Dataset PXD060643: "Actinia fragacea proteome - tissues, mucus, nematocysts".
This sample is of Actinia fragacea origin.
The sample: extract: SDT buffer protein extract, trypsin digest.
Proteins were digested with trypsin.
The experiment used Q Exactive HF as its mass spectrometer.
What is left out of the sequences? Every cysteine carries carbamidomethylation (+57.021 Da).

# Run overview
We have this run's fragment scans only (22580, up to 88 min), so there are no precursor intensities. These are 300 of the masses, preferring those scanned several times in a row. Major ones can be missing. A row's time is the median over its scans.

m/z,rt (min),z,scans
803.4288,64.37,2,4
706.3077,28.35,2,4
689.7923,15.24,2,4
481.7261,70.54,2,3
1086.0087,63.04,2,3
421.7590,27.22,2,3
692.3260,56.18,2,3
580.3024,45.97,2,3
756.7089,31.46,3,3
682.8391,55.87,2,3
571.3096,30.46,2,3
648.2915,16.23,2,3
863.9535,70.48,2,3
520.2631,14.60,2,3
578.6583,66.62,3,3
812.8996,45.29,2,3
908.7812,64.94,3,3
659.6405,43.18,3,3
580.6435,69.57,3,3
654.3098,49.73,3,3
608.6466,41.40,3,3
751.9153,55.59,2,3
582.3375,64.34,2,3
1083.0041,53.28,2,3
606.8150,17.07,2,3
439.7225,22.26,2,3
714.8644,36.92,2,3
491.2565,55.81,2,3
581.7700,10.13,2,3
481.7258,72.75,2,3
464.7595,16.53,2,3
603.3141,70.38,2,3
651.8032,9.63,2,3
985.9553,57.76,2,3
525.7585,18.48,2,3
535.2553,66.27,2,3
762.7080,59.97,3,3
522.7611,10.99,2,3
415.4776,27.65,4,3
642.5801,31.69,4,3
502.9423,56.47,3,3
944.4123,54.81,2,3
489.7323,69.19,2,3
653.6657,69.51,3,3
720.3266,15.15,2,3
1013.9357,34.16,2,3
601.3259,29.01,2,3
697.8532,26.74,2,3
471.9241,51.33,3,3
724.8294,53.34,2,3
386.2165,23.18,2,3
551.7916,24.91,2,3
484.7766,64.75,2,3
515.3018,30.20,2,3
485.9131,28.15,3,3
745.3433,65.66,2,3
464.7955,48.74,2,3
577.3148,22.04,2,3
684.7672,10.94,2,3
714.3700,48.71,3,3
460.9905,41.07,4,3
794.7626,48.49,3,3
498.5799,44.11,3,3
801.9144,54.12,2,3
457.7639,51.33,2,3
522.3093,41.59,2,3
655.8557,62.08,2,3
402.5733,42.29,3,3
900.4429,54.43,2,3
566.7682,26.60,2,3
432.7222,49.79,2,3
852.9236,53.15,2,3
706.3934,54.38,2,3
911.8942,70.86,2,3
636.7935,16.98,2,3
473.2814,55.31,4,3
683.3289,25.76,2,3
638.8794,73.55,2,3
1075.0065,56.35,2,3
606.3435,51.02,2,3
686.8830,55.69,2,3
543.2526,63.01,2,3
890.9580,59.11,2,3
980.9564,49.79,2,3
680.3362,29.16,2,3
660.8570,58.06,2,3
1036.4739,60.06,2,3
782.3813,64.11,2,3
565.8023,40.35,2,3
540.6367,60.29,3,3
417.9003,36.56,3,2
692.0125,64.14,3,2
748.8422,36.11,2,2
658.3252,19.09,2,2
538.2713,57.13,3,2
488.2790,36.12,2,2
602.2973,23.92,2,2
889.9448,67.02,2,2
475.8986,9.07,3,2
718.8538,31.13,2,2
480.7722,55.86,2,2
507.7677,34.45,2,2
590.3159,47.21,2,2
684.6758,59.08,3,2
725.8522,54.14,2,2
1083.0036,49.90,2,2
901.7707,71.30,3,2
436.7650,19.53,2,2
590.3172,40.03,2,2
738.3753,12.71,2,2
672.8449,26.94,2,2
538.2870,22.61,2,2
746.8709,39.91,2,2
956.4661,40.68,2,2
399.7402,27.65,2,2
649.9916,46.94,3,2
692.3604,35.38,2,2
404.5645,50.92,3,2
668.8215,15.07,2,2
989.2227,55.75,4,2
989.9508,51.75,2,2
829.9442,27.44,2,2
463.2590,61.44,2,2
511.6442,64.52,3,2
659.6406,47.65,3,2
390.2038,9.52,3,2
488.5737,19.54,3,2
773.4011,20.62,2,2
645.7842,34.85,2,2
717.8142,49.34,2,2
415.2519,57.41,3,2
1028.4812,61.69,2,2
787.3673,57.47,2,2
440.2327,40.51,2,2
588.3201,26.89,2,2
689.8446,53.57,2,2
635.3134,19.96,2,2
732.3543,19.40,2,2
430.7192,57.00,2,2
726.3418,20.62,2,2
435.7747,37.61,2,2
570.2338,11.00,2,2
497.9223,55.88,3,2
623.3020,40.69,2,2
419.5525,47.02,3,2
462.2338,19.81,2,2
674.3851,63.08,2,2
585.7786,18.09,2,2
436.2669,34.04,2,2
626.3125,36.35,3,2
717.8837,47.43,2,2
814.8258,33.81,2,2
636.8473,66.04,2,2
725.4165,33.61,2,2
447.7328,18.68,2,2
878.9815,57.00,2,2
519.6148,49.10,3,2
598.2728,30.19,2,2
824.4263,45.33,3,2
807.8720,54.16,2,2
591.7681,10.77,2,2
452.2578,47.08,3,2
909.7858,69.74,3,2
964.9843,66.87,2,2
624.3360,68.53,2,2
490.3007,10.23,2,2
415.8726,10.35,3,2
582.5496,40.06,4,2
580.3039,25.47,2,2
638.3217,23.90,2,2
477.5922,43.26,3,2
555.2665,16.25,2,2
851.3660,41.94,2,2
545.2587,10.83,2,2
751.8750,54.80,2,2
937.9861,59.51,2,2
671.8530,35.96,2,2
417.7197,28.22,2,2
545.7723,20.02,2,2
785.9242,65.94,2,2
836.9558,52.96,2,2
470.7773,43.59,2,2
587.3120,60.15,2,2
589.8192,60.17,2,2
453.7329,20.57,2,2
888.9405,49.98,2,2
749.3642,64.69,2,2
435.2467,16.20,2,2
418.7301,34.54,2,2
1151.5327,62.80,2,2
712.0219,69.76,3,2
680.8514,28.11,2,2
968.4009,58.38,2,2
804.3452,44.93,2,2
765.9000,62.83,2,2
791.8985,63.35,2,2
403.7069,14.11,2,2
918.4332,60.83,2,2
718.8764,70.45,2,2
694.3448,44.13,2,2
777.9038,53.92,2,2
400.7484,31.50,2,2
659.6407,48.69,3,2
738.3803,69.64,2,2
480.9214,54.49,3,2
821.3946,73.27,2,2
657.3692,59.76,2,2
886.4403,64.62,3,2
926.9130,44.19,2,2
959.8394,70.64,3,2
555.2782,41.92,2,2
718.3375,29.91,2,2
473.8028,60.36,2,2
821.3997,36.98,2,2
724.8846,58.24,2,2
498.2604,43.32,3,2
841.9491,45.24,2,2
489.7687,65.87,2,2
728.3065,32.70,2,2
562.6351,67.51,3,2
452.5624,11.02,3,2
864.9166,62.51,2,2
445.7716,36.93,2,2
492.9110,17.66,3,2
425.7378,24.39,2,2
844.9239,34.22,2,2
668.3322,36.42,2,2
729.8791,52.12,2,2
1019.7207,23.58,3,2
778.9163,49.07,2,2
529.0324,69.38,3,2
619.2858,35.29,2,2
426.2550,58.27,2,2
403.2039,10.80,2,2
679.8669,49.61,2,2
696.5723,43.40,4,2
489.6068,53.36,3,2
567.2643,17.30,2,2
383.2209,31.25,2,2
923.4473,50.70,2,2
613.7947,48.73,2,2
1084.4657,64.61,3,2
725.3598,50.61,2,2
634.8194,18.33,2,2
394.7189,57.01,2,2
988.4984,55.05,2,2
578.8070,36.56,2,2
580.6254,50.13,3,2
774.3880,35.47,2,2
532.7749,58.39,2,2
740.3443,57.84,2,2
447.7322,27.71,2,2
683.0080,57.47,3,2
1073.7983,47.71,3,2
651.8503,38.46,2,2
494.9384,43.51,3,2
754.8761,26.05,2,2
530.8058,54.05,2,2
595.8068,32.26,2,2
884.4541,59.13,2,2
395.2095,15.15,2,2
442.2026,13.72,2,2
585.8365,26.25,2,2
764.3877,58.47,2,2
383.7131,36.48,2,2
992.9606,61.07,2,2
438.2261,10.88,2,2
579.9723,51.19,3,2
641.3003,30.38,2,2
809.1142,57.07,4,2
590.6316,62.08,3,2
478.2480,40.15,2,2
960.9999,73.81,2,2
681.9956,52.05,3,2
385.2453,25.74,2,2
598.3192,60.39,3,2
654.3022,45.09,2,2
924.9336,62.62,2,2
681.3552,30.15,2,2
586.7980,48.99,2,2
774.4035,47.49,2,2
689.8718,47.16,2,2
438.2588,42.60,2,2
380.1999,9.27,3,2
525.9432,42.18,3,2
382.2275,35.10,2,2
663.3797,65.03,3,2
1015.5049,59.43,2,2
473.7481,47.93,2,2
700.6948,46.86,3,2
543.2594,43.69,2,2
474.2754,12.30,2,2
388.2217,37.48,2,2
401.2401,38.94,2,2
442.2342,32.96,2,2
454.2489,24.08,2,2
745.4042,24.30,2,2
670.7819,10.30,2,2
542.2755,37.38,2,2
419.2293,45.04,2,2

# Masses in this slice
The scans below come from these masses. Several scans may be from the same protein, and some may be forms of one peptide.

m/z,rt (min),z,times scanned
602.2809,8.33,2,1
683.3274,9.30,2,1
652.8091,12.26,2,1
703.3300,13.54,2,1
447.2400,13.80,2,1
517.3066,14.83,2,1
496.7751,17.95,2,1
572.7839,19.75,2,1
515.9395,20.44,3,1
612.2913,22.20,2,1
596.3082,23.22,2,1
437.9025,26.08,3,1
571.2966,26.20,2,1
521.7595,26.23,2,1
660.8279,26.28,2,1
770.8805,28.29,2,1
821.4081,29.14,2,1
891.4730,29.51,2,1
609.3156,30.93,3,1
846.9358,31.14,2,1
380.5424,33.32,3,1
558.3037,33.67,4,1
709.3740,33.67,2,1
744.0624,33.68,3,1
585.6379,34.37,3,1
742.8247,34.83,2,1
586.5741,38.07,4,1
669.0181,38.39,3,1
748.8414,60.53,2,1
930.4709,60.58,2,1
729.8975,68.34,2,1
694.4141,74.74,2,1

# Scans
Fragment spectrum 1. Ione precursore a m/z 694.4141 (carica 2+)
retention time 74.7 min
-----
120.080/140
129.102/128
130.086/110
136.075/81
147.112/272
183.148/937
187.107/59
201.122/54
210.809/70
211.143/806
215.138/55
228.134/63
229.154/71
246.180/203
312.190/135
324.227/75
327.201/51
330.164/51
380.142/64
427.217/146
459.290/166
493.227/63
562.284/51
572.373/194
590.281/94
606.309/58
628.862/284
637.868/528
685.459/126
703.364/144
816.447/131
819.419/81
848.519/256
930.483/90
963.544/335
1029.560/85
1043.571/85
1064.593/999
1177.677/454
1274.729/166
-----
Rank 1: IPLTDYILNVVK 0.99
From: HECT-type E3 ubiquitin transferase (LOC116307541, A0A6P8J272, Actinia tenebrosa)
Marked peaks: y_1-H2O at 129.10 | y_1-NH3 at 130.09 | immonium Y at 136.08 | y_1 at 147.11 | a_2 at 183.15 | b_2 at 211.14 | LT internal at 215.14 | LN internal at 228.13 | y_2-NH3 at 229.15 | y_2 at 246.18 | PLT internal at 312.19 | b_3 at 324.23 | LNV internal at 327.20 | LTD internal at 330.16 | TDY internal at 380.14 | PLTD internal at 427.22 | y_4 at 459.29 | LTDY internal at 493.23 | y_5 at 572.37 | PLTDY internal at 590.28 | y_11-H2O^2 at 628.86 | y_11^2 at 637.87 | y_6 at 685.46 | b_6 at 703.36 | b_7 at 816.45 | y_7 at 848.52 | y_8 at 963.54 | b_9 at 1043.57 | y_9 at 1064.59 | y_10 at 1177.68 | y_11 at 1274.73

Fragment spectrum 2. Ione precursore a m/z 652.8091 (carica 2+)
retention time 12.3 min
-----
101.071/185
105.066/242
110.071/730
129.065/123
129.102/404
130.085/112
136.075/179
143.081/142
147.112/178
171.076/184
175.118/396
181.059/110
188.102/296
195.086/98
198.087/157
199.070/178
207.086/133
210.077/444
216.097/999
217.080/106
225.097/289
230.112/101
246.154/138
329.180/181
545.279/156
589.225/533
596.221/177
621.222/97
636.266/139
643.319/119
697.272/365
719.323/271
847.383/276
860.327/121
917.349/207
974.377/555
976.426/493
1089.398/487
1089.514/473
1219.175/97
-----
Rank 1: SQLEQSQEEAR 0.99
From: Cilia- and flagella-associated protein 57 (LOC116288863, A0A6P8H5E4, Actinia tenebrosa)
Marked peaks: immonium Q at 101.07 | y_1 at 175.12 | a_2 at 188.10 | b_2-H2O at 198.09 | b_2-NH3 at 199.07 | b_2 at 216.10 | y_2 at 246.15 | b_3 at 329.18 | y_6 at 719.32 | y_7 at 847.38 | y_8 at 976.43 | y_9 at 1089.51

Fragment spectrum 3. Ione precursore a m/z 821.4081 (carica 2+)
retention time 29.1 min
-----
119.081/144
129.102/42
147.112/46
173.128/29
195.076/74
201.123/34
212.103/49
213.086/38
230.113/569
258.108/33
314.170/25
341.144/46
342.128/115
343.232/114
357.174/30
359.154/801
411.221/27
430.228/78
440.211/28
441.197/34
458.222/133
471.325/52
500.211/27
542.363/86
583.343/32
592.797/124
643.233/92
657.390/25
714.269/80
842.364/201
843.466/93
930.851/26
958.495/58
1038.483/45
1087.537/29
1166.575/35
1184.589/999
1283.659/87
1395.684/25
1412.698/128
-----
Rank 1: TQEVPEDWDAKPVK 0.99
From: Protein disulfide-isomerase (LOC116295368, A0A6P8I2E5, Actinia tenebrosa)
Marked peaks: y_1-H2O at 129.10 | y_1 at 147.11 | b_2-H2O at 212.10 | b_2-NH3 at 213.09 | b_2 at 230.11 | QE internal at 258.11 | b_3-H2O at 341.14 | b_3-NH3 at 342.13 | y_3 at 343.23 | QEV internal at 357.17 | b_3 at 359.15 | a_4 at 430.23 | b_4-H2O at 440.21 | b_4-NH3 at 441.20 | b_4 at 458.22 | y_4 at 471.33 | y_5 at 542.36 | y_10^2 at 592.80 | PEDWD internal at 643.23 | y_6 at 657.39 | PEDWDA internal at 714.27 | y_7 at 843.47 | y_8 at 958.50 | y_9 at 1087.54 | y_10-H2O at 1166.58 | y_10 at 1184.59 | y_11 at 1283.66 | y_12-NH3 at 1395.68 | y_12 at 1412.70

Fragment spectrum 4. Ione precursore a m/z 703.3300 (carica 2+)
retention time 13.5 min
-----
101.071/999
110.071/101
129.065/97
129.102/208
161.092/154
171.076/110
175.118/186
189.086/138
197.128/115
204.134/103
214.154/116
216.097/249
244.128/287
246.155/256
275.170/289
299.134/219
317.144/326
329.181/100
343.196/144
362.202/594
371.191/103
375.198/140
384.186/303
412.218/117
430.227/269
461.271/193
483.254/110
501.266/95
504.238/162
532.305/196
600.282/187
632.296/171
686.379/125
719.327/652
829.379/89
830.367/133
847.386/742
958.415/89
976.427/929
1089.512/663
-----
Compared with scan 2, the neutral mass is about 101.04 Da heavier. Recurring here: scan 2's y_1, y_2, y_6, y_7, y_8 and y_9. Shifted by that mass: that scan's b_2 to 317.14 (b_3 here), b_3 to 430.23 (b_4 here).
Rank 1: TSQLEQSQEEAR 0.99
From: Cilia- and flagella-associated protein 57 (LOC116288863, A0A6P8H5E4, Actinia tenebrosa)
Marked peaks: immonium Q at 101.07 | a_2 at 161.09 | b_2-H2O at 171.08 | y_1 at 175.12 | b_2 at 189.09 | SQ internal at 216.10 | y_2 at 246.16 | b_3-H2O at 299.13 | b_3 at 317.14 | SQL internal at 329.18 | QLE internal at 371.19 | y_3 at 375.20 | b_4-H2O at 412.22 | b_4 at 430.23 | y_4 at 504.24 | y_10-H2O^2 at 600.28 | y_5 at 632.30 | y_6 at 719.33 | y_7-H2O at 829.38 | y_7-NH3 at 830.37 | y_7 at 847.39 | y_8-H2O at 958.42 | y_8 at 976.43 | y_9 at 1089.51

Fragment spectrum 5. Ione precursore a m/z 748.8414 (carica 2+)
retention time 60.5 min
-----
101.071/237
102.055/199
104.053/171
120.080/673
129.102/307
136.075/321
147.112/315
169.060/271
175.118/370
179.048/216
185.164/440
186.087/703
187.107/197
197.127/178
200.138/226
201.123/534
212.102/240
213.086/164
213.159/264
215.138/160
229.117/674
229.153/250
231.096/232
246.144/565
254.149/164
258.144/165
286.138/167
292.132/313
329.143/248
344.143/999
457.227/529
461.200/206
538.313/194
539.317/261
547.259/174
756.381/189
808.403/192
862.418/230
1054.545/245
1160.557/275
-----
Rank 1: none found

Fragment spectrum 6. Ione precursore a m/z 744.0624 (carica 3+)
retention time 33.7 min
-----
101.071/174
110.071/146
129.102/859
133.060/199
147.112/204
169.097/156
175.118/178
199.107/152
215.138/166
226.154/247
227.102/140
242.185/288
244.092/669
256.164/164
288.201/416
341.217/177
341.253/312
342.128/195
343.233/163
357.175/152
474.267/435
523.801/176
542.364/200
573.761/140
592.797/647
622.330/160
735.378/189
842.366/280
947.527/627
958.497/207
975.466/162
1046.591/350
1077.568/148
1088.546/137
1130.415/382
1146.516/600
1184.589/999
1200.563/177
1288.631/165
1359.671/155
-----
Relative to scan 3, the neutral mass is about 588.36 Da heavier. Shared peaks include scan 3's y_1, y_3, y_5, y_8, y_10 and y_10^2. Shifted by that mass: scan 3's b_3 to 947.53 (b_8 here), b_4 to 1046.59 (b_9 here).
Rank 1: KPHLLTQEVPEDWDAKPVK 0.90
From: Protein disulfide-isomerase (LOC116295368, A0A6P8I2E5, Actinia tenebrosa)
Marked peaks: immonium Q at 101.07 | immonium H at 110.07 | y_1-H2O at 129.10 | y_1 at 147.11 | b_2 at 226.15 | PED internal at 342.13 | y_3 at 343.23 | QEV internal at 357.18 | b_8^2 at 474.27 | b_9^2 at 523.80 | y_5 at 542.36 | y_10^2 at 592.80 | b_8 at 947.53 | y_8 at 958.50 | b_9 at 1046.59 | y_10 at 1184.59

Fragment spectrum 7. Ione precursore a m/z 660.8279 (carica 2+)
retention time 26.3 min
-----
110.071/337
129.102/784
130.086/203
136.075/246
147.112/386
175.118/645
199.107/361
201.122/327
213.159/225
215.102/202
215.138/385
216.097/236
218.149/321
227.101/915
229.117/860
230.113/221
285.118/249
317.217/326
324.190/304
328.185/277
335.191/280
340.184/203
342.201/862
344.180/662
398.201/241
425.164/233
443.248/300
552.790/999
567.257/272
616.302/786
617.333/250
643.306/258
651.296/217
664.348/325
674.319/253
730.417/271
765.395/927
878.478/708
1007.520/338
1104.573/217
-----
Rank 1: ESPEITTEVTSK 0.99
From: Protein disulfide-isomerase (LOC116295368, A0A6P8I2E5, Actinia tenebrosa)
Marked peaks: y_1-H2O at 129.10 | y_1-NH3 at 130.09 | y_1 at 147.11 | y_3 at 335.19 | PEI internal at 340.18 | EIT internal at 344.18 | b_4-H2O at 425.16 | y_10^2 at 552.79 | y_6 at 664.35 | y_7 at 765.40 | y_8 at 878.48 | y_9 at 1007.52 | y_10 at 1104.57

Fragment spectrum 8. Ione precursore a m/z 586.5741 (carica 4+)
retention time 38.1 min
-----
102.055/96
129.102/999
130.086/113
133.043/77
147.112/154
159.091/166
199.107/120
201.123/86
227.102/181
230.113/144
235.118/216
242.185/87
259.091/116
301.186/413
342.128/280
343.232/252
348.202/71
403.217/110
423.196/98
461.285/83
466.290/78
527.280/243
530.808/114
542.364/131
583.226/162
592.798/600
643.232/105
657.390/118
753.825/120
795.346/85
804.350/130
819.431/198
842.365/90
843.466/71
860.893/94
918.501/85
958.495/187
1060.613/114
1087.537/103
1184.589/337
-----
Relative to scan 6, the neutral mass is about 113.10 Da heavier. The peaks in common include that scan's y_1, y_3, y_5, y_8, y_10 and y_10^2. Moved by the same mass, divided by the ion's charge: that scan's b_8 to 1060.61 (b_9 here), b_8^2 to 530.81 (b_9^2 here).
Rank 1: LKPHLLTQEVPEDWDAKPVK 0.99
From: Protein disulfide-isomerase (LOC116295368, A0A6P8I2E5, Actinia tenebrosa)
Marked peaks: immonium E at 102.06 | y_1-H2O at 129.10 | y_1-NH3 at 130.09 | y_1 at 147.11 | immonium W at 159.09 | b_2 at 242.19 | PED internal at 342.13 | y_3 at 343.23 | PHL internal at 348.20 | PHLL internal at 461.29 | b_8^2 at 466.29 | b_9^2 at 530.81 | y_5 at 542.36 | y_10^2 at 592.80 | PEDWD internal at 643.23 | y_6 at 657.39 | y_7 at 843.47 | y_8 at 958.50 | b_9 at 1060.61 | y_9 at 1087.54 | y_10 at 1184.59

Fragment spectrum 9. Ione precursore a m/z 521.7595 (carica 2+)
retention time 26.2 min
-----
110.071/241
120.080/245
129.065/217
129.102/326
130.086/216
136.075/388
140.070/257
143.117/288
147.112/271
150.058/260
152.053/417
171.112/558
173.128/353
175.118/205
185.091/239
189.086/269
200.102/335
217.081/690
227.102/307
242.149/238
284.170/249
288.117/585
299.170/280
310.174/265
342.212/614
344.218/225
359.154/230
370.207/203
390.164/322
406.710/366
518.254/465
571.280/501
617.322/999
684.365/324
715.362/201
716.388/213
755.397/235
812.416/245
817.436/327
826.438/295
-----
Rank 1: TDAAIASEHK 0.99
From: Protein disulfide-isomerase (LOC116295368, A0A6P8I2E5, Actinia tenebrosa)
Marked peaks: immonium H at 110.07 | y_1-H2O at 129.10 | y_1-NH3 at 130.09 | y_1 at 147.11 | a_2 at 189.09 | b_2 at 217.08 | y_2 at 284.17 | b_3 at 288.12 | b_4 at 359.15 | y_5 at 571.28 | y_6 at 684.37 | y_7 at 755.40 | y_8 at 826.44

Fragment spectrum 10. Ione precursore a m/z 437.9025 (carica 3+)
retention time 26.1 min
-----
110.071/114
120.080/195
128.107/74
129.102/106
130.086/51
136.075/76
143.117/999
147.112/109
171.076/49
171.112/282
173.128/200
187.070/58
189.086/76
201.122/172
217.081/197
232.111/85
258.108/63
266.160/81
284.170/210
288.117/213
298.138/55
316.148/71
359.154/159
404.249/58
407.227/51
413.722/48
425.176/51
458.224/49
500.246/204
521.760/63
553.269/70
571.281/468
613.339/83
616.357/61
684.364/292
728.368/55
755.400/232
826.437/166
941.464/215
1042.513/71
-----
Compared with scan 9, the neutral mass is about 269.18 Da heavier. Recurring here: that scan's y_1, y_2, y_5, y_6, y_7 and y_8.
Rank 1: GLVTDAAIASEHK 0.99
From: Protein disulfide-isomerase (LOC116295368, A0A6P8I2E5, Actinia tenebrosa)
Marked peaks: immonium H at 110.07 | y_1-H2O at 129.10 | y_1-NH3 at 130.09 | a_2 at 143.12 | y_1 at 147.11 | b_2 at 171.11 | VT-CO internal at 173.13 | DA internal at 187.07 | TD-CO internal at 189.09 | VT internal at 201.12 | TD internal at 217.08 | DAA internal at 258.11 | y_2-H2O at 266.16 | y_2 at 284.17 | TDA internal at 288.12 | VTD-H2O internal at 298.14 | VTD internal at 316.15 | TDAA internal at 359.15 | y_8^2 at 413.72 | ASEH internal at 425.18 | y_4 at 500.25 | y_10^2 at 521.76 | y_5-H2O at 553.27 | y_5 at 571.28 | y_6 at 684.36 | y_7 at 755.40 | y_8 at 826.44 | y_9 at 941.46 | y_10 at 1042.51

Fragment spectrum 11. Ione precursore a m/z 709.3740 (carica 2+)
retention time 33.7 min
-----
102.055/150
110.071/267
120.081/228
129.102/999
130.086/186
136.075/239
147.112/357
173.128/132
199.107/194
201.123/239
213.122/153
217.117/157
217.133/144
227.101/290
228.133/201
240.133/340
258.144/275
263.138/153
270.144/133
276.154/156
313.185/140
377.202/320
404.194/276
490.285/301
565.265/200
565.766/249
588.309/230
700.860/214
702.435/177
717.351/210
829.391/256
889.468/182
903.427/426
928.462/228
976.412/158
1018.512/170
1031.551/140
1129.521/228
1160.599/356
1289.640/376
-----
Rank 1: KEEDDVLVLTEK 0.99
From: Protein disulfide-isomerase (LOC116295368, A0A6P8I2E5, Actinia tenebrosa)
Marked peaks: immonium E at 102.06 | y_1-H2O at 129.10 | y_1-NH3 at 130.09 | y_1 at 147.11 | b_2-H2O at 240.13 | b_2 at 258.14 | y_2 at 276.15 | y_3 at 377.20 | y_4 at 490.29 | precursor-NH3^2 at 700.86 | y_6 at 702.44 | b_7 at 829.39 | b_8 at 928.46 | y_9 at 1031.55 | y_10 at 1160.60 | y_11 at 1289.64

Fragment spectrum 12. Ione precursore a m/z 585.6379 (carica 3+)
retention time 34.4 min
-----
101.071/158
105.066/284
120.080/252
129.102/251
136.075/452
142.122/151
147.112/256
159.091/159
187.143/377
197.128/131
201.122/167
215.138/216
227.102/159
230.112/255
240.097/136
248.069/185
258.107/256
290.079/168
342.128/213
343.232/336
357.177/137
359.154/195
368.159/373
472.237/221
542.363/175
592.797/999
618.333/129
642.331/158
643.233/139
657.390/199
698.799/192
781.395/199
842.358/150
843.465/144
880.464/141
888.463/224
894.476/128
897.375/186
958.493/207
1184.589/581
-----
Compared with scan 3, this peptide measures about 113.09 Da heavier. Shared peaks include scan 3's y_1, y_3, y_5, y_6, y_7, y_8, y_10 and y_10^2. Shifted by that mass: that scan's b_3 to 472.24 (b_4 here).
Rank 1: LTQEVPEDWDAKPVK 0.99
From: Protein disulfide-isomerase (LOC116295368, A0A6P8I2E5, Actinia tenebrosa)
Marked peaks: immonium Q at 101.07 | y_1-H2O at 129.10 | y_1 at 147.11 | immonium W at 159.09 | a_2 at 187.14 | b_2-H2O at 197.13 | b_2 at 215.14 | PE internal at 227.10 | TQ internal at 230.11 | QE-H2O internal at 240.10 | QE internal at 258.11 | PED internal at 342.13 | y_3 at 343.23 | QEV internal at 357.18 | TQE internal at 359.15 | b_4 at 472.24 | y_5 at 542.36 | y_10^2 at 592.80 | y_11^2 at 642.33 | PEDWD internal at 643.23 | y_6 at 657.39 | y_7 at 843.47 | y_8 at 958.49 | y_10 at 1184.59

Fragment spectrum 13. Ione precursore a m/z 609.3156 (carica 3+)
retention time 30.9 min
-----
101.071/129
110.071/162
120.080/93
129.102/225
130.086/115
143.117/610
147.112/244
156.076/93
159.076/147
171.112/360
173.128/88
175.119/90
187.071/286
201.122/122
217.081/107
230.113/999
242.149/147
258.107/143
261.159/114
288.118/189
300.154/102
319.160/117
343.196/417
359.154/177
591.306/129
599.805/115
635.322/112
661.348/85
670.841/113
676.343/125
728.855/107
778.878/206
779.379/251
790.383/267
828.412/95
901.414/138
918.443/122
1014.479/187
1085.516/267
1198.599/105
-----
Relative to scan 10, the neutral mass is about 514.24 Da heavier. Shared peaks include scan 10's b_2 and y_1. Shifted by that mass, divided by the ion's charge: that scan's y_4 to 1014.48 (y_9 here), y_5 to 1085.52 (y_10 here), y_6 to 1198.60 (y_11 here), y_8^2 to 670.84 (y_13^2 here), y_10^2 to 778.88 (y_15^2 here).
Rank 1: GLVTDAAIASEHKVDGDK 0.99
From: Protein disulfide-isomerase (LOC116295368, A0A6P8I2E5, Actinia tenebrosa)
Marked peaks: immonium H at 110.07 | y_1-H2O at 129.10 | y_1-NH3 at 130.09 | a_2 at 143.12 | y_1 at 147.11 | b_2 at 171.11 | DAA internal at 258.11 | TDA internal at 288.12 | y_3 at 319.16 | KVD internal at 343.20 | TDAA internal at 359.15 | y_11^2 at 599.81 | y_12^2 at 635.32 | y_6 at 661.35 | y_13^2 at 670.84 | y_15^2 at 778.88 | y_15^2 13C at 779.38 | y_16^2 at 828.41 | y_9 at 1014.48 | y_10 at 1085.52 | y_11 at 1198.60

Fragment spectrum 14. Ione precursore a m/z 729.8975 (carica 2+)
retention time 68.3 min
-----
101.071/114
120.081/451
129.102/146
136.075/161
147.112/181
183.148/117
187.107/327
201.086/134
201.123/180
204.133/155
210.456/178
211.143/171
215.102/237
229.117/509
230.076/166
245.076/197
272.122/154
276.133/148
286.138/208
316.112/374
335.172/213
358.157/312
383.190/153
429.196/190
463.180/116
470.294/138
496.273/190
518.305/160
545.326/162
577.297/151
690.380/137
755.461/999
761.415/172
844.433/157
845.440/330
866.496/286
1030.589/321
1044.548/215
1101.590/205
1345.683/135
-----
Rank 1: IDEAFQPLGDLIK 0.99
From: GRB10-interacting GYF protein 2-like isoform X1 (LOC116305940, A0A6P8IWM8, Actinia tenebrosa)
Marked peaks: immonium Q at 101.07 | immonium F at 120.08 | y_1-H2O at 129.10 | y_1 at 147.11 | PL-CO internal at 183.15 | EA internal at 201.09 | a_2 at 201.12 | PL internal at 211.14 | b_2 at 229.12 | DE internal at 245.08 | FQ internal at 276.13 | LGD internal at 286.14 | DEA internal at 316.11 | b_3 at 358.16 | PLGD internal at 383.19 | b_4 at 429.20 | DEAF internal at 463.18 | y_4-H2O at 470.29 | PLGDL internal at 496.27 | y_5 at 545.33 | y_7 at 755.46 | y_8-NH3 at 866.50 | y_9 at 1030.59 | y_12 at 1345.68

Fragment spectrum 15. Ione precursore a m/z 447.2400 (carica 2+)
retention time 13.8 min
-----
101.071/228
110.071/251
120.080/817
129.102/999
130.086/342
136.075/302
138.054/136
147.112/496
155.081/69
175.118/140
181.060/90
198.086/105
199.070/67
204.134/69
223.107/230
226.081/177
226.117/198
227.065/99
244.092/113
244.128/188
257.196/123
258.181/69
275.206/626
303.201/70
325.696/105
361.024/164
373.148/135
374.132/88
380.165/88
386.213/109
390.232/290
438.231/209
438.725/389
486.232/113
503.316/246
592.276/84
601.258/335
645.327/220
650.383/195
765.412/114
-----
Rank 1: QDFLDKK 0.99
From: Protein disulfide-isomerase (LOC116295368, A0A6P8I2E5, Actinia tenebrosa)
Marked peaks: a_1 at 101.07 | immonium F at 120.08 | y_1-H2O at 129.10 | y_1-NH3 at 130.09 | y_1 at 147.11 | b_2-H2O at 226.08 | b_2-NH3 at 227.07 | b_2 at 244.09 | DK internal at 244.13 | y_2-H2O at 257.20 | y_2-NH3 at 258.18 | y_2 at 275.21 | y_5^2 at 325.70 | b_3-H2O at 373.15 | b_3-NH3 at 374.13 | y_3 at 390.23 | precursor-H2O^2 at 438.23 | precursor-NH3^2 at 438.73 | b_4-H2O at 486.23 | y_4 at 503.32 | b_5-H2O at 601.26 | y_5 at 650.38 | y_6 at 765.41

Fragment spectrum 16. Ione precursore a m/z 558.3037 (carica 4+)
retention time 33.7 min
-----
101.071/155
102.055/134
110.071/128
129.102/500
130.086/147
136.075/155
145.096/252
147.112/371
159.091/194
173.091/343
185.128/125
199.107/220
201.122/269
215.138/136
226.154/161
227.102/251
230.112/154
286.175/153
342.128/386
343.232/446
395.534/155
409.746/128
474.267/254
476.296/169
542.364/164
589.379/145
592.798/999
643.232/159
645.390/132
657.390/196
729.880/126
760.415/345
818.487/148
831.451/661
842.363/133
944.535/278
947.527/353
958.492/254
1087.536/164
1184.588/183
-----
Same neutral mass as scan 6, in a different charge state and at about the same time. Recurring here: that scan's b_8, b_8^2, y_1, y_3, y_5, y_8, y_10 and y_10^2.
Rank 1: KPHLLTQEVPEDWDAKPVK 0.99
From: Protein disulfide-isomerase (LOC116295368, A0A6P8I2E5, Actinia tenebrosa)
Marked peaks: immonium Q at 101.07 | immonium E at 102.06 | immonium H at 110.07 | y_1-H2O at 129.10 | y_1-NH3 at 130.09 | y_1 at 147.11 | immonium W at 159.09 | PE-CO internal at 199.11 | LT internal at 215.14 | b_2 at 226.15 | PE internal at 227.10 | TQ internal at 230.11 | PED internal at 342.13 | y_3 at 343.23 | y_10^3 at 395.53 | b_7^2 at 409.75 | b_8^2 at 474.27 | b_4 at 476.30 | y_5 at 542.36 | b_5 at 589.38 | y_10^2 at 592.80 | PEDWD internal at 643.23 | y_6 at 657.39 | b_7 at 818.49 | b_8 at 947.53 | y_8 at 958.49 | y_9 at 1087.54 | y_10 at 1184.59

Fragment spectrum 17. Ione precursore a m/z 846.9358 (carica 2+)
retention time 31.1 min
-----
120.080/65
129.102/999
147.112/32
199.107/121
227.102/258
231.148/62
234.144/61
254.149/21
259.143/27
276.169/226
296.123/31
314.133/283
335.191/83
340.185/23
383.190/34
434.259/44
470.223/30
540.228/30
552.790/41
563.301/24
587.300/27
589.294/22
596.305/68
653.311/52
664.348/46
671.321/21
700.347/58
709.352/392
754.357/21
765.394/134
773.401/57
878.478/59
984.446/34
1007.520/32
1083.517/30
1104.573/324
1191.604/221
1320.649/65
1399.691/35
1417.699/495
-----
Relative to scan 7, this peptide measures about 372.22 Da heavier. Shared peaks include scan 7's y_1, y_3, y_6, y_7, y_8, y_9, y_10 and y_10^2.
Rank 1: FKPESPEITTEVTSK 0.99
From: Protein disulfide-isomerase (LOC116295368, A0A6P8I2E5, Actinia tenebrosa)
Marked peaks: immonium F at 120.08 | y_1-H2O at 129.10 | y_1 at 147.11 | PE-CO internal at 199.11 | PE internal at 227.10 | y_2 at 234.14 | b_2-NH3 at 259.14 | b_2 at 276.17 | PES-H2O internal at 296.12 | PES internal at 314.13 | y_3 at 335.19 | PEI internal at 340.19 | y_4 at 434.26 | PESPE internal at 540.23 | y_10^2 at 552.79 | y_5 at 563.30 | y_11-H2O^2 at 587.30 | b_5 at 589.29 | y_11^2 at 596.31 | PESPEI internal at 653.31 | y_6 at 664.35 | PEITTE internal at 671.32 | y_13-H2O^2 at 700.35 | y_13^2 at 709.35 | y_7 at 765.39 | y_14^2 at 773.40 | y_8 at 878.48 | y_9 at 1007.52 | y_10 at 1104.57 | y_11 at 1191.60 | y_12 at 1320.65 | y_13-H2O at 1399.69 | y_13 at 1417.70

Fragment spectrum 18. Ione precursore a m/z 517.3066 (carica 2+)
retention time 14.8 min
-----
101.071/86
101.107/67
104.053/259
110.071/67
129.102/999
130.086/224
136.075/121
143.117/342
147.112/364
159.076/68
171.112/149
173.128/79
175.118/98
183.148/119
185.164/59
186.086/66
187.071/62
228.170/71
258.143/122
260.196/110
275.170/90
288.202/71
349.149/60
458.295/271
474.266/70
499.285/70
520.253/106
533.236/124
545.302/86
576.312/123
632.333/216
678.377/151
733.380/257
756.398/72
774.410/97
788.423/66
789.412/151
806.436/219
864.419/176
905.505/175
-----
Rank 1: KVQGYPTIK 0.99
From: Protein disulfide-isomerase (LOC116295368, A0A6P8I2E5, Actinia tenebrosa)
Marked peaks: immonium Q at 101.07 | a_1 at 101.11 | y_1-H2O at 129.10 | y_1-NH3 at 130.09 | immonium Y at 136.08 | y_1 at 147.11 | b_2 at 228.17 | y_2 at 260.20 | QGY internal at 349.15 | y_4 at 458.30 | b_5 at 576.31 | y_6 at 678.38 | b_7-H2O at 756.40 | b_7 at 774.41 | y_7-H2O at 788.42 | y_7-NH3 at 789.41 | y_7 at 806.44 | y_8 at 905.51

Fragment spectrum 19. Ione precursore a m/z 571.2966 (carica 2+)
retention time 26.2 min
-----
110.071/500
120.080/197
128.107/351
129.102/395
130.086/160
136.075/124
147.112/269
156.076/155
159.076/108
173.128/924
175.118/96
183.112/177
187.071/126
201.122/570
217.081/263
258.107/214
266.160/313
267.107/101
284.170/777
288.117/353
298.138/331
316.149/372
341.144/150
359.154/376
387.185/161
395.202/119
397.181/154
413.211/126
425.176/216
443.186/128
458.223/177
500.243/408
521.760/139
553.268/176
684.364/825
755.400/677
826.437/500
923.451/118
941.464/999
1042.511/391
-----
Relative to scan 9, the neutral mass is about 99.07 Da heavier. The peaks in common include scan 9's y_1, y_2, y_6, y_7 and y_8. Moved by the same mass: that scan's b_2 to 316.15 (b_3 here), b_3 to 387.19 (b_4 here), b_4 to 458.22 (b_5 here).
Rank 1: VTDAAIASEHK 0.99
From: Protein disulfide-isomerase (LOC116295368, A0A6P8I2E5, Actinia tenebrosa)
Marked peaks: immonium H at 110.07 | y_1-H2O at 129.10 | y_1-NH3 at 130.09 | y_1 at 147.11 | AS internal at 159.08 | a_2 at 173.13 | b_2-H2O at 183.11 | DA internal at 187.07 | b_2 at 201.12 | TD internal at 217.08 | DAA internal at 258.11 | y_2-H2O at 266.16 | EH internal at 267.11 | y_2 at 284.17 | TDA internal at 288.12 | b_3-H2O at 298.14 | b_3 at 316.15 | TDAA internal at 359.15 | b_4 at 387.19 | y_3-H2O at 395.20 | y_3 at 413.21 | ASEH internal at 425.18 | b_5 at 458.22 | y_4 at 500.24 | y_10^2 at 521.76 | y_5-H2O at 553.27 | y_6 at 684.36 | y_7 at 755.40 | y_8 at 826.44 | y_9-H2O at 923.45 | y_9 at 941.46 | y_10 at 1042.51

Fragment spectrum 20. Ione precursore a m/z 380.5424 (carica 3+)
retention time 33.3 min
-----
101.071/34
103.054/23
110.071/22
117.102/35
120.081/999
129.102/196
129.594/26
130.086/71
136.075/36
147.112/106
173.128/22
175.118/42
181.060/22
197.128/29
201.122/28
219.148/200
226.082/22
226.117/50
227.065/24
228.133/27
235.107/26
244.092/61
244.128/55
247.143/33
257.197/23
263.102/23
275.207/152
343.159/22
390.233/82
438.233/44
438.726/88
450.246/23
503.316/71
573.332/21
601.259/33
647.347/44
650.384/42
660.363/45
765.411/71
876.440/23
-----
Compared with scan 15, the neutral mass is about 246.14 Da heavier. Recurring here: that scan's y_1, y_2, y_3, y_4, y_5 and y_6.
Rank 1: FVQDFLDKK 0.99
From: Protein disulfide-isomerase (LOC116295368, A0A6P8I2E5, Actinia tenebrosa)
Marked peaks: immonium Q at 101.07 | immonium F at 120.08 | y_1-H2O at 129.10 | y_2-NH3^2 at 129.59 | y_1-NH3 at 130.09 | y_1 at 147.11 | a_2 at 219.15 | VQ internal at 228.13 | DF-CO internal at 235.11 | QD internal at 244.09 | DK internal at 244.13 | b_2 at 247.14 | y_2-H2O at 257.20 | DF internal at 263.10 | y_2 at 275.21 | VQD internal at 343.16 | y_3 at 390.23 | y_7-H2O^2 at 438.23 | y_7-NH3^2 at 438.73 | y_4 at 503.32 | y_5 at 650.38 | y_6 at 765.41 | y_7-NH3 at 876.44

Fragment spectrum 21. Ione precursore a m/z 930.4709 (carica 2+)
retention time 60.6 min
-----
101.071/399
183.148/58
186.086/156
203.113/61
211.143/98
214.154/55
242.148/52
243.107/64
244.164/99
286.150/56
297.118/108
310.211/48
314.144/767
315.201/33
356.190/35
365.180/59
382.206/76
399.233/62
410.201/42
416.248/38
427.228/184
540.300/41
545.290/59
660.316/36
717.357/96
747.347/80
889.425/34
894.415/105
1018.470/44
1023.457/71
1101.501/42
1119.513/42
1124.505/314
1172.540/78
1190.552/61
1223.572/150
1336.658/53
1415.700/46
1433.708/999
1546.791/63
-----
Rank 1: ANQLPLVTEFSDETAPK 0.99
From: Protein disulfide-isomerase (LOC116295368, A0A6P8I2E5, Actinia tenebrosa)
Marked peaks: immonium Q at 101.07 | LP-CO internal at 183.15 | b_2 at 186.09 | LP internal at 211.14 | QL-CO internal at 214.15 | QL internal at 242.15 | NQ internal at 243.11 | y_2 at 244.16 | a_3 at 286.15 | b_3-NH3 at 297.12 | PLV internal at 310.21 | b_3 at 314.14 | y_3 at 315.20 | NQL internal at 356.19 | a_4 at 399.23 | b_4-NH3 at 410.20 | y_4 at 416.25 | b_4 at 427.23 | PLVTE internal at 540.30 | y_5 at 545.29 | y_6 at 660.32 | y_13^2 at 717.36 | y_7 at 747.35 | y_8 at 894.42 | y_9 at 1023.46 | y_10 at 1124.51 | y_11 at 1223.57 | y_12 at 1336.66 | y_13-H2O at 1415.70 | y_13 at 1433.71 | y_14 at 1546.79

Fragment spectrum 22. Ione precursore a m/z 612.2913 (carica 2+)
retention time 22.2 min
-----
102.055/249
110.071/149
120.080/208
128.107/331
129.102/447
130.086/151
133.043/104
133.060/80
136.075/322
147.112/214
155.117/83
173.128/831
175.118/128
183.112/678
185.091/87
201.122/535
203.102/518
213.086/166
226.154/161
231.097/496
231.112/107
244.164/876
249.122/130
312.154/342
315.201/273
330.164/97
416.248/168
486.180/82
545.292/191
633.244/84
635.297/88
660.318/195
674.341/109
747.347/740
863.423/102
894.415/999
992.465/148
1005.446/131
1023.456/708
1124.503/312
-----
Compared with scan 21, this peptide measures about 636.36 Da lighter. Shared peaks include that scan's y_3, y_4, y_5, y_6, y_7, y_8, y_9 and y_10.
Rank 1: VTEFSDETAPK 0.99
From: Protein disulfide-isomerase (LOC116295368, A0A6P8I2E5, Actinia tenebrosa)
Marked peaks: immonium E at 102.06 | immonium F at 120.08 | y_1-H2O at 129.10 | y_1-NH3 at 130.09 | y_1 at 147.11 | a_2 at 173.13 | b_2-H2O at 183.11 | b_2 at 201.12 | TE-CO internal at 203.10 | TE-H2O internal at 213.09 | y_2-H2O at 226.15 | TE internal at 231.10 | y_2 at 244.16 | b_3-H2O at 312.15 | y_3 at 315.20 | b_3 at 330.16 | y_4 at 416.25 | y_5 at 545.29 | y_6 at 660.32 | y_7 at 747.35 | y_8 at 894.42 | y_9-H2O at 1005.45 | y_9 at 1023.46 | y_10 at 1124.50

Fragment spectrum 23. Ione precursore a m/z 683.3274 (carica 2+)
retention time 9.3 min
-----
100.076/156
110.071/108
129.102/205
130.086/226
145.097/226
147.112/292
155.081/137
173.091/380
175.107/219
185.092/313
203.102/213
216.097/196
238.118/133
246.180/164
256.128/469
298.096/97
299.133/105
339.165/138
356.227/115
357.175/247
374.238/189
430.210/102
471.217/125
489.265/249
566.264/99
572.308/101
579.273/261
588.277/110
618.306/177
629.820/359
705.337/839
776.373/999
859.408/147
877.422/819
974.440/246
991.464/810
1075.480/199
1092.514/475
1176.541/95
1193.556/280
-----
Rank 1: unknown

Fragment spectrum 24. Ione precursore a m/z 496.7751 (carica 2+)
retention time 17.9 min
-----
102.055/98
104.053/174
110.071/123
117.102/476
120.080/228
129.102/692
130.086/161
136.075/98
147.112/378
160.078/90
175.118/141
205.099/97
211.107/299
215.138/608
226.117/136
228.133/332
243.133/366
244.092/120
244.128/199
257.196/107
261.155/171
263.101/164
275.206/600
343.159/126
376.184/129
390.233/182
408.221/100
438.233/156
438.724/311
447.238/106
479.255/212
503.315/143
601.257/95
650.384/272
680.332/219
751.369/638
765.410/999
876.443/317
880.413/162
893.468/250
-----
Against scan 15, the neutral mass is about 99.07 Da heavier. Shared peaks include that scan's y_1, y_2, y_3, y_4, y_5 and y_6. Shifted by that mass: that scan's b_2 to 343.16 (b_3 here).
Rank 1: VQDFLDKK 0.99
From: Protein disulfide-isomerase (LOC116295368, A0A6P8I2E5, Actinia tenebrosa)
Marked peaks: immonium F at 120.08 | y_1-H2O at 129.10 | y_1-NH3 at 130.09 | y_1 at 147.11 | b_2-NH3 at 211.11 | b_2 at 228.13 | QD internal at 244.09 | DK internal at 244.13 | y_2-H2O at 257.20 | DF internal at 263.10 | y_2 at 275.21 | b_3 at 343.16 | DFL internal at 376.18 | y_3 at 390.23 | y_7-H2O^2 at 438.23 | y_7-NH3^2 at 438.72 | y_7^2 at 447.24 | y_4 at 503.32 | y_5 at 650.38 | y_6 at 765.41 | y_7-NH3 at 876.44 | y_7 at 893.47

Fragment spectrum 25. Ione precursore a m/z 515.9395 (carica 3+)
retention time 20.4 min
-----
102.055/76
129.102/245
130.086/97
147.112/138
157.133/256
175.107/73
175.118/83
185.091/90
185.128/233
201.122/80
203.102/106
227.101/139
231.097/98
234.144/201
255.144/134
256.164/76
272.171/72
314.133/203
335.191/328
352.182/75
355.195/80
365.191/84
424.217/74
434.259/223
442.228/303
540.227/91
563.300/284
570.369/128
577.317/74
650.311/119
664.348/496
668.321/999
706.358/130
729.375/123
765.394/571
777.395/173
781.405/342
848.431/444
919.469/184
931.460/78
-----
Against scan 17, the neutral mass is about 147.06 Da lighter. Recurring here: scan 17's y_1, y_2, y_3, y_4, y_5, y_6 and y_7. Moved by the same mass: scan 17's b_5 to 442.23 (b_4 here).
Rank 1: KPESPEITTEVTSK 0.99
From: Protein disulfide-isomerase (LOC116295368, A0A6P8I2E5, Actinia tenebrosa)
Marked peaks: immonium E at 102.06 | y_1-H2O at 129.10 | y_1-NH3 at 130.09 | y_1 at 147.11 | TT-CO internal at 175.11 | SP internal at 185.09 | VT internal at 201.12 | TT internal at 203.10 | PE internal at 227.10 | TE internal at 231.10 | y_2 at 234.14 | PES internal at 314.13 | y_3 at 335.19 | b_3 at 355.20 | b_4-H2O at 424.22 | y_4 at 434.26 | b_4 at 442.23 | PESPE internal at 540.23 | y_5 at 563.30 | b_6-H2O at 650.31 | y_6 at 664.35 | b_6 at 668.32 | y_7 at 765.39 | b_7 at 781.41

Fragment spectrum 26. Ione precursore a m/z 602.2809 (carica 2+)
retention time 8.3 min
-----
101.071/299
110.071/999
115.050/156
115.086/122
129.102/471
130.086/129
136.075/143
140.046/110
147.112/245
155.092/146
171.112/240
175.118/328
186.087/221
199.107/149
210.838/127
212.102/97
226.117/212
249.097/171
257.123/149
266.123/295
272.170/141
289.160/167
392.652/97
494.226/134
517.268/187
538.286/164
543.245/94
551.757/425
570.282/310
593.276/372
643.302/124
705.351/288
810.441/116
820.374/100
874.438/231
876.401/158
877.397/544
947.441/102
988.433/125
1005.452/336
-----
Rank 1: TPQGDSTGSTPR 0.99
From: Cell division cycle 5-related protein (LOC116286309, A0A6P8H7D8, Actinia tenebrosa)
Marked peaks: immonium Q at 101.07 | a_2 at 171.11 | y_1 at 175.12 | b_2 at 199.11 | y_2 at 272.17 | y_10-H2O^2 at 494.23 | y_5 at 517.27 | y_11-NH3^2 at 543.25 | y_11^2 at 551.76 | precursor-H2O^2 at 593.28 | y_7 at 705.35 | y_8 at 820.37 | y_9 at 877.40 | y_10-NH3 at 988.43 | y_10 at 1005.45

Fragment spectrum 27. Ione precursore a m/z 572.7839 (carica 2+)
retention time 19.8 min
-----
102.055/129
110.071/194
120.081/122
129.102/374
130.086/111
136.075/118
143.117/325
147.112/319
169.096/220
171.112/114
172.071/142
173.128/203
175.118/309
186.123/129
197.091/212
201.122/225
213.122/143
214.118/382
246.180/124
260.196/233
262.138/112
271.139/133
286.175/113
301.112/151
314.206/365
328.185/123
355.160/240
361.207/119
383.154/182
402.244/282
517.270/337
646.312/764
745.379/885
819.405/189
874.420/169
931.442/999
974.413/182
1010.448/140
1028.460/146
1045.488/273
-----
Rank 1: VNGEVEDNLR 0.99
From: Protein disulfide-isomerase (LOC116295368, A0A6P8I2E5, Actinia tenebrosa)
Marked peaks: immonium E at 102.06 | NG internal at 172.07 | y_1 at 175.12 | a_2 at 186.12 | b_2-NH3 at 197.09 | b_2 at 214.12 | b_3 at 271.14 | NGE internal at 301.11 | b_4-NH3 at 383.15 | y_3 at 402.24 | y_4 at 517.27 | y_5 at 646.31 | y_6 at 745.38 | y_7 at 874.42 | y_8 at 931.44 | y_9-NH3 at 1028.46 | y_9 at 1045.49

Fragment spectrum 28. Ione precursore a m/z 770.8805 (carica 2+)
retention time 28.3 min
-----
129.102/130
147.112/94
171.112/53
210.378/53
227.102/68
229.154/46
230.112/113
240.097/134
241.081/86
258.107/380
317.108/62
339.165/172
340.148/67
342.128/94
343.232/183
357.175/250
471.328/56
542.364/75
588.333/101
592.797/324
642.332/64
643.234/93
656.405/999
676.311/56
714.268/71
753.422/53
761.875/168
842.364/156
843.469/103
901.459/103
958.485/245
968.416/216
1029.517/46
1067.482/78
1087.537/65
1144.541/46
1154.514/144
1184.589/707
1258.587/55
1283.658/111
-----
Relative to scan 3, this peptide measures about 101.06 Da lighter. The peaks in common include that scan's y_3, y_4, y_5, y_7, y_9, y_10, y_10^2 and y_11. Moved by the same mass: scan 3's b_4 to 357.18 (b_3 here).
Rank 1: QEVPEDWDAKPVK 0.90
From: Protein disulfide-isomerase (LOC116295368, A0A6P8I2E5, Actinia tenebrosa)
Marked peaks: y_1-H2O at 129.10 | y_1 at 147.11 | PE internal at 227.10 | y_2-NH3 at 229.15 | a_2 at 230.11 | b_2-H2O at 240.10 | b_2-NH3 at 241.08 | b_2 at 258.11 | b_3-H2O at 339.17 | b_3-NH3 at 340.15 | PED internal at 342.13 | y_3 at 343.23 | b_3 at 357.18 | y_4 at 471.33 | y_5 at 542.36 | y_10^2 at 592.80 | y_11^2 at 642.33 | PEDWD internal at 643.23 | PEDWDA internal at 714.27 | precursor-H2O^2 at 761.88 | y_7 at 843.47 | y_9 at 1087.54 | y_10 at 1184.59 | y_11 at 1283.66

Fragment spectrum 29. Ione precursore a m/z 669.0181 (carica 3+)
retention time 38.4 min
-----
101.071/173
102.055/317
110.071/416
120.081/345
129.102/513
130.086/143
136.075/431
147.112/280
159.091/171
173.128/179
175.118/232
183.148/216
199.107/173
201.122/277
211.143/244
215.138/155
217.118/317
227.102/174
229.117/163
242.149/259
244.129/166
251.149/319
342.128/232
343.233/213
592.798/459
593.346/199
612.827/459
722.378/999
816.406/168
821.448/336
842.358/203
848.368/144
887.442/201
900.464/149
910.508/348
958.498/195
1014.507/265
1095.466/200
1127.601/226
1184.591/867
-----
Against scan 6, this peptide measures about 225.13 Da lighter. Recurring here: that scan's y_1, y_3, y_8, y_10 and y_10^2. Moved by the same mass: scan 6's b_8 to 722.38 (b_6 here), b_9 to 821.45 (b_7 here).
Rank 1: HLLTQEVPEDWDAKPVK 0.90
From: Protein disulfide-isomerase (LOC116295368, A0A6P8I2E5, Actinia tenebrosa)
Marked peaks: immonium Q at 101.07 | immonium E at 102.06 | immonium H at 110.07 | y_1-H2O at 129.10 | y_1-NH3 at 130.09 | y_1 at 147.11 | immonium W at 159.09 | b_2 at 251.15 | PED internal at 342.13 | y_3 at 343.23 | y_10^2 at 592.80 | b_5 at 593.35 | b_6 at 722.38 | b_7 at 821.45 | y_8 at 958.50 | y_10 at 1184.59

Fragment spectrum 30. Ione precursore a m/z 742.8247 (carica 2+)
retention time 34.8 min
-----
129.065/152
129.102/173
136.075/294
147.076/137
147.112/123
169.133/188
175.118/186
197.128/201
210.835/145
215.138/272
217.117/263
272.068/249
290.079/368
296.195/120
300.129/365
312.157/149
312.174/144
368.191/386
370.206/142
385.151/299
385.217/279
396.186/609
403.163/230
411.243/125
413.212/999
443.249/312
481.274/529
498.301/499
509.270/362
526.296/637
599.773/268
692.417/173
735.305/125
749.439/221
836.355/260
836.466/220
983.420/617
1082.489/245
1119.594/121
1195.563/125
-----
Rank 1: ECLVFTCDQANK 0.90
From: Protein MIS12 homolog (LOC116302636, A0A6P8IN85, Actinia tenebrosa)
Marked peaks: y_1-H2O at 129.10 | y_1 at 147.11 | b_2-H2O at 272.07 | b_2 at 290.08 | b_3-H2O at 385.15 | b_3 at 403.16 | y_6 at 735.31 | y_7 at 836.36 | y_8 at 983.42 | y_9 at 1082.49 | y_10 at 1195.56

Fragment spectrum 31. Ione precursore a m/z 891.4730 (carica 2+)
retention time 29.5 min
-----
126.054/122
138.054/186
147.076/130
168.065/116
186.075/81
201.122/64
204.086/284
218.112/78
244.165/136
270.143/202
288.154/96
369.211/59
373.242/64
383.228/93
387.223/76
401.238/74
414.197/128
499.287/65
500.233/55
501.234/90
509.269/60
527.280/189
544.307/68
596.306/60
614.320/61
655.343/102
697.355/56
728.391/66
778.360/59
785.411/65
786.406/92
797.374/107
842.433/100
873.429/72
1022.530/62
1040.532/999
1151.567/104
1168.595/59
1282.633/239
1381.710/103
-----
Rank 1: LSSIVNQPTGGPSTAQPK 0.99
From: HECT-type E3 ubiquitin transferase (LOC116307541, A0A6P8J272, Actinia tenebrosa)
Marked peaks: b_2 at 201.12 | y_2 at 244.17 | b_3-H2O at 270.14 | b_3 at 288.15 | a_4 at 373.24 | b_4-H2O at 383.23 | SSIV internal at 387.22 | b_4 at 401.24 | y_5-NH3 at 527.28 | y_5 at 544.31 | y_7 at 728.39 | y_8 at 785.41 | y_9 at 842.43 | y_11-H2O at 1022.53 | y_11 at 1040.53 | y_12-NH3 at 1151.57 | y_12 at 1168.60 | y_13 at 1282.63 | y_14 at 1381.71

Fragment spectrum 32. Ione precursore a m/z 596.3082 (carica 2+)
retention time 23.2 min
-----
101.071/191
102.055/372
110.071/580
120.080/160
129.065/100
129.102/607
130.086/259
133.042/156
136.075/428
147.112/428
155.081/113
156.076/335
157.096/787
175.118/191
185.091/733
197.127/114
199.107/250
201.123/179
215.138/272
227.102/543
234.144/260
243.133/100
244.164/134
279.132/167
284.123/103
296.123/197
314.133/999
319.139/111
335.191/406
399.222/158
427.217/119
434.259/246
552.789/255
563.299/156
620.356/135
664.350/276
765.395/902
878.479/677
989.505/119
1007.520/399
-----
Compared with scan 7, this peptide measures about 129.04 Da lighter. Recurring here: that scan's y_1, y_3, y_6, y_7, y_8, y_9 and y_10^2.
Rank 1: SPEITTEVTSK 0.99
From: Protein disulfide-isomerase (LOC116295368, A0A6P8I2E5, Actinia tenebrosa)
Marked peaks: immonium E at 102.06 | y_1-H2O at 129.10 | y_1-NH3 at 130.09 | y_1 at 147.11 | a_2 at 157.10 | b_2 at 185.09 | IT-H2O internal at 197.13 | PE-CO internal at 199.11 | VT internal at 201.12 | IT internal at 215.14 | PE internal at 227.10 | y_2 at 234.14 | EI internal at 243.13 | b_3-H2O at 296.12 | b_3 at 314.13 | y_3 at 335.19 | a_4 at 399.22 | b_4 at 427.22 | y_4 at 434.26 | y_10^2 at 552.79 | y_5 at 563.30 | y_6 at 664.35 | y_7 at 765.40 | y_8 at 878.48 | y_9-H2O at 989.51 | y_9 at 1007.52

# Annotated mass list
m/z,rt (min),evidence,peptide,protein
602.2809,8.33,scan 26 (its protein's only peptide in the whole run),TPQGDSTGSTPR,Cell division cycle 5-related protein (A0A6P8H7D8) (rests on one peptide)
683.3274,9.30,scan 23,no label,-
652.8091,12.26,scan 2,SQLEQSQEEAR,Cilia- and flagella-associated protein 57 (A0A6P8H5E4)
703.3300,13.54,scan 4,TSQLEQSQEEAR,Cilia- and flagella-associated protein 57 (A0A6P8H5E4)
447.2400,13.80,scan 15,QDFLDKK,Protein disulfide-isomerase (A0A6P8I2E5)
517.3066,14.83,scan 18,KVQGYPTIK,Protein disulfide-isomerase (A0A6P8I2E5)
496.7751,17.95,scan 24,VQDFLDKK,Protein disulfide-isomerase (A0A6P8I2E5)
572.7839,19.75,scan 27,VNGEVEDNLR,Protein disulfide-isomerase (A0A6P8I2E5)
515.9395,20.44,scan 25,KPESPEITTEVTSK,Protein disulfide-isomerase (A0A6P8I2E5)
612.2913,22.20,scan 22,VTEFSDETAPK,Protein disulfide-isomerase (A0A6P8I2E5)
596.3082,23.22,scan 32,SPEITTEVTSK,Protein disulfide-isomerase (A0A6P8I2E5)
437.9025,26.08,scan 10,GLVTDAAIASEHK,Protein disulfide-isomerase (A0A6P8I2E5)
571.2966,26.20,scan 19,VTDAAIASEHK,Protein disulfide-isomerase (A0A6P8I2E5)
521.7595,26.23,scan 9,TDAAIASEHK,Protein disulfide-isomerase (A0A6P8I2E5)
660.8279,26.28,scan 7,ESPEITTEVTSK,Protein disulfide-isomerase (A0A6P8I2E5)
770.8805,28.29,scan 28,QEVPEDWDAKPVK,Protein disulfide-isomerase (A0A6P8I2E5)
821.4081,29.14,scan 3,TQEVPEDWDAKPVK,Protein disulfide-isomerase (A0A6P8I2E5)
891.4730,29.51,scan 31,LSSIVNQPTGGPSTAQPK,HECT-type E3 ubiquitin transferase (A0A6P8J272)
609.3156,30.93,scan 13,GLVTDAAIASEHKVDGDK,Protein disulfide-isomerase (A0A6P8I2E5)
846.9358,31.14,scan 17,FKPESPEITTEVTSK,Protein disulfide-isomerase (A0A6P8I2E5)
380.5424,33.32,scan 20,FVQDFLDKK,Protein disulfide-isomerase (A0A6P8I2E5)
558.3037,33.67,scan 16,KPHLLTQEVPEDWDAKPVK,Protein disulfide-isomerase (A0A6P8I2E5)
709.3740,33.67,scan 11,KEEDDVLVLTEK,Protein disulfide-isomerase (A0A6P8I2E5)
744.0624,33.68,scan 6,KPHLLTQEVPEDWDAKPVK,Protein disulfide-isomerase (A0A6P8I2E5)
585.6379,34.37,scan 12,LTQEVPEDWDAKPVK,Protein disulfide-isomerase (A0A6P8I2E5)
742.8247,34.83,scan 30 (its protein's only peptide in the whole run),ECLVFTCDQANK,Protein MIS12 homolog (A0A6P8IN85) (rests on one peptide)
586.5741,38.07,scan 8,LKPHLLTQEVPEDWDAKPVK,Protein disulfide-isomerase (A0A6P8I2E5)
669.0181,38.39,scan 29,HLLTQEVPEDWDAKPVK,Protein disulfide-isomerase (A0A6P8I2E5)
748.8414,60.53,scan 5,no label,-
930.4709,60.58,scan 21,ANQLPLVTEFSDETAPK,Protein disulfide-isomerase (A0A6P8I2E5)
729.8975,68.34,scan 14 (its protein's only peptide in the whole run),IDEAFQPLGDLIK,GRB10-interacting GYF protein 2-like isoform X1 (A0A6P8IWM8) (rests on one peptide)
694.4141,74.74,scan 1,IPLTDYILNVVK,HECT-type E3 ubiquitin transferase (A0A6P8J272)

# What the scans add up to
- Scans 1 and 31: 2 peptides of HECT-type E3 ubiquitin transferase (LOC116307541, A0A6P8J272, Actinia tenebrosa). These scans cover residues 836-847 and 2288-2305 of its 4415 residues.
- Scans 2 and 4: 2 peptides of Cilia- and flagella-associated protein 57 (LOC116288863, A0A6P8H5E4, Actinia tenebrosa). These scans cover residues 819-830 of its 1216 residues.
- Scans 3, 6, 7, 8, 9, 10, 11, 12, 13, 15, 16, 17, 18, 19, 20, 21, 22, 24, 25, 27, 28, 29 and 32: 22 peptides of Protein disulfide-isomerase (LOC116295368, A0A6P8I2E5, Actinia tenebrosa). These scans cover residues 21-32, 95-103, 181-198, 227-243, 287-296 and 324-367 of its 517 residues.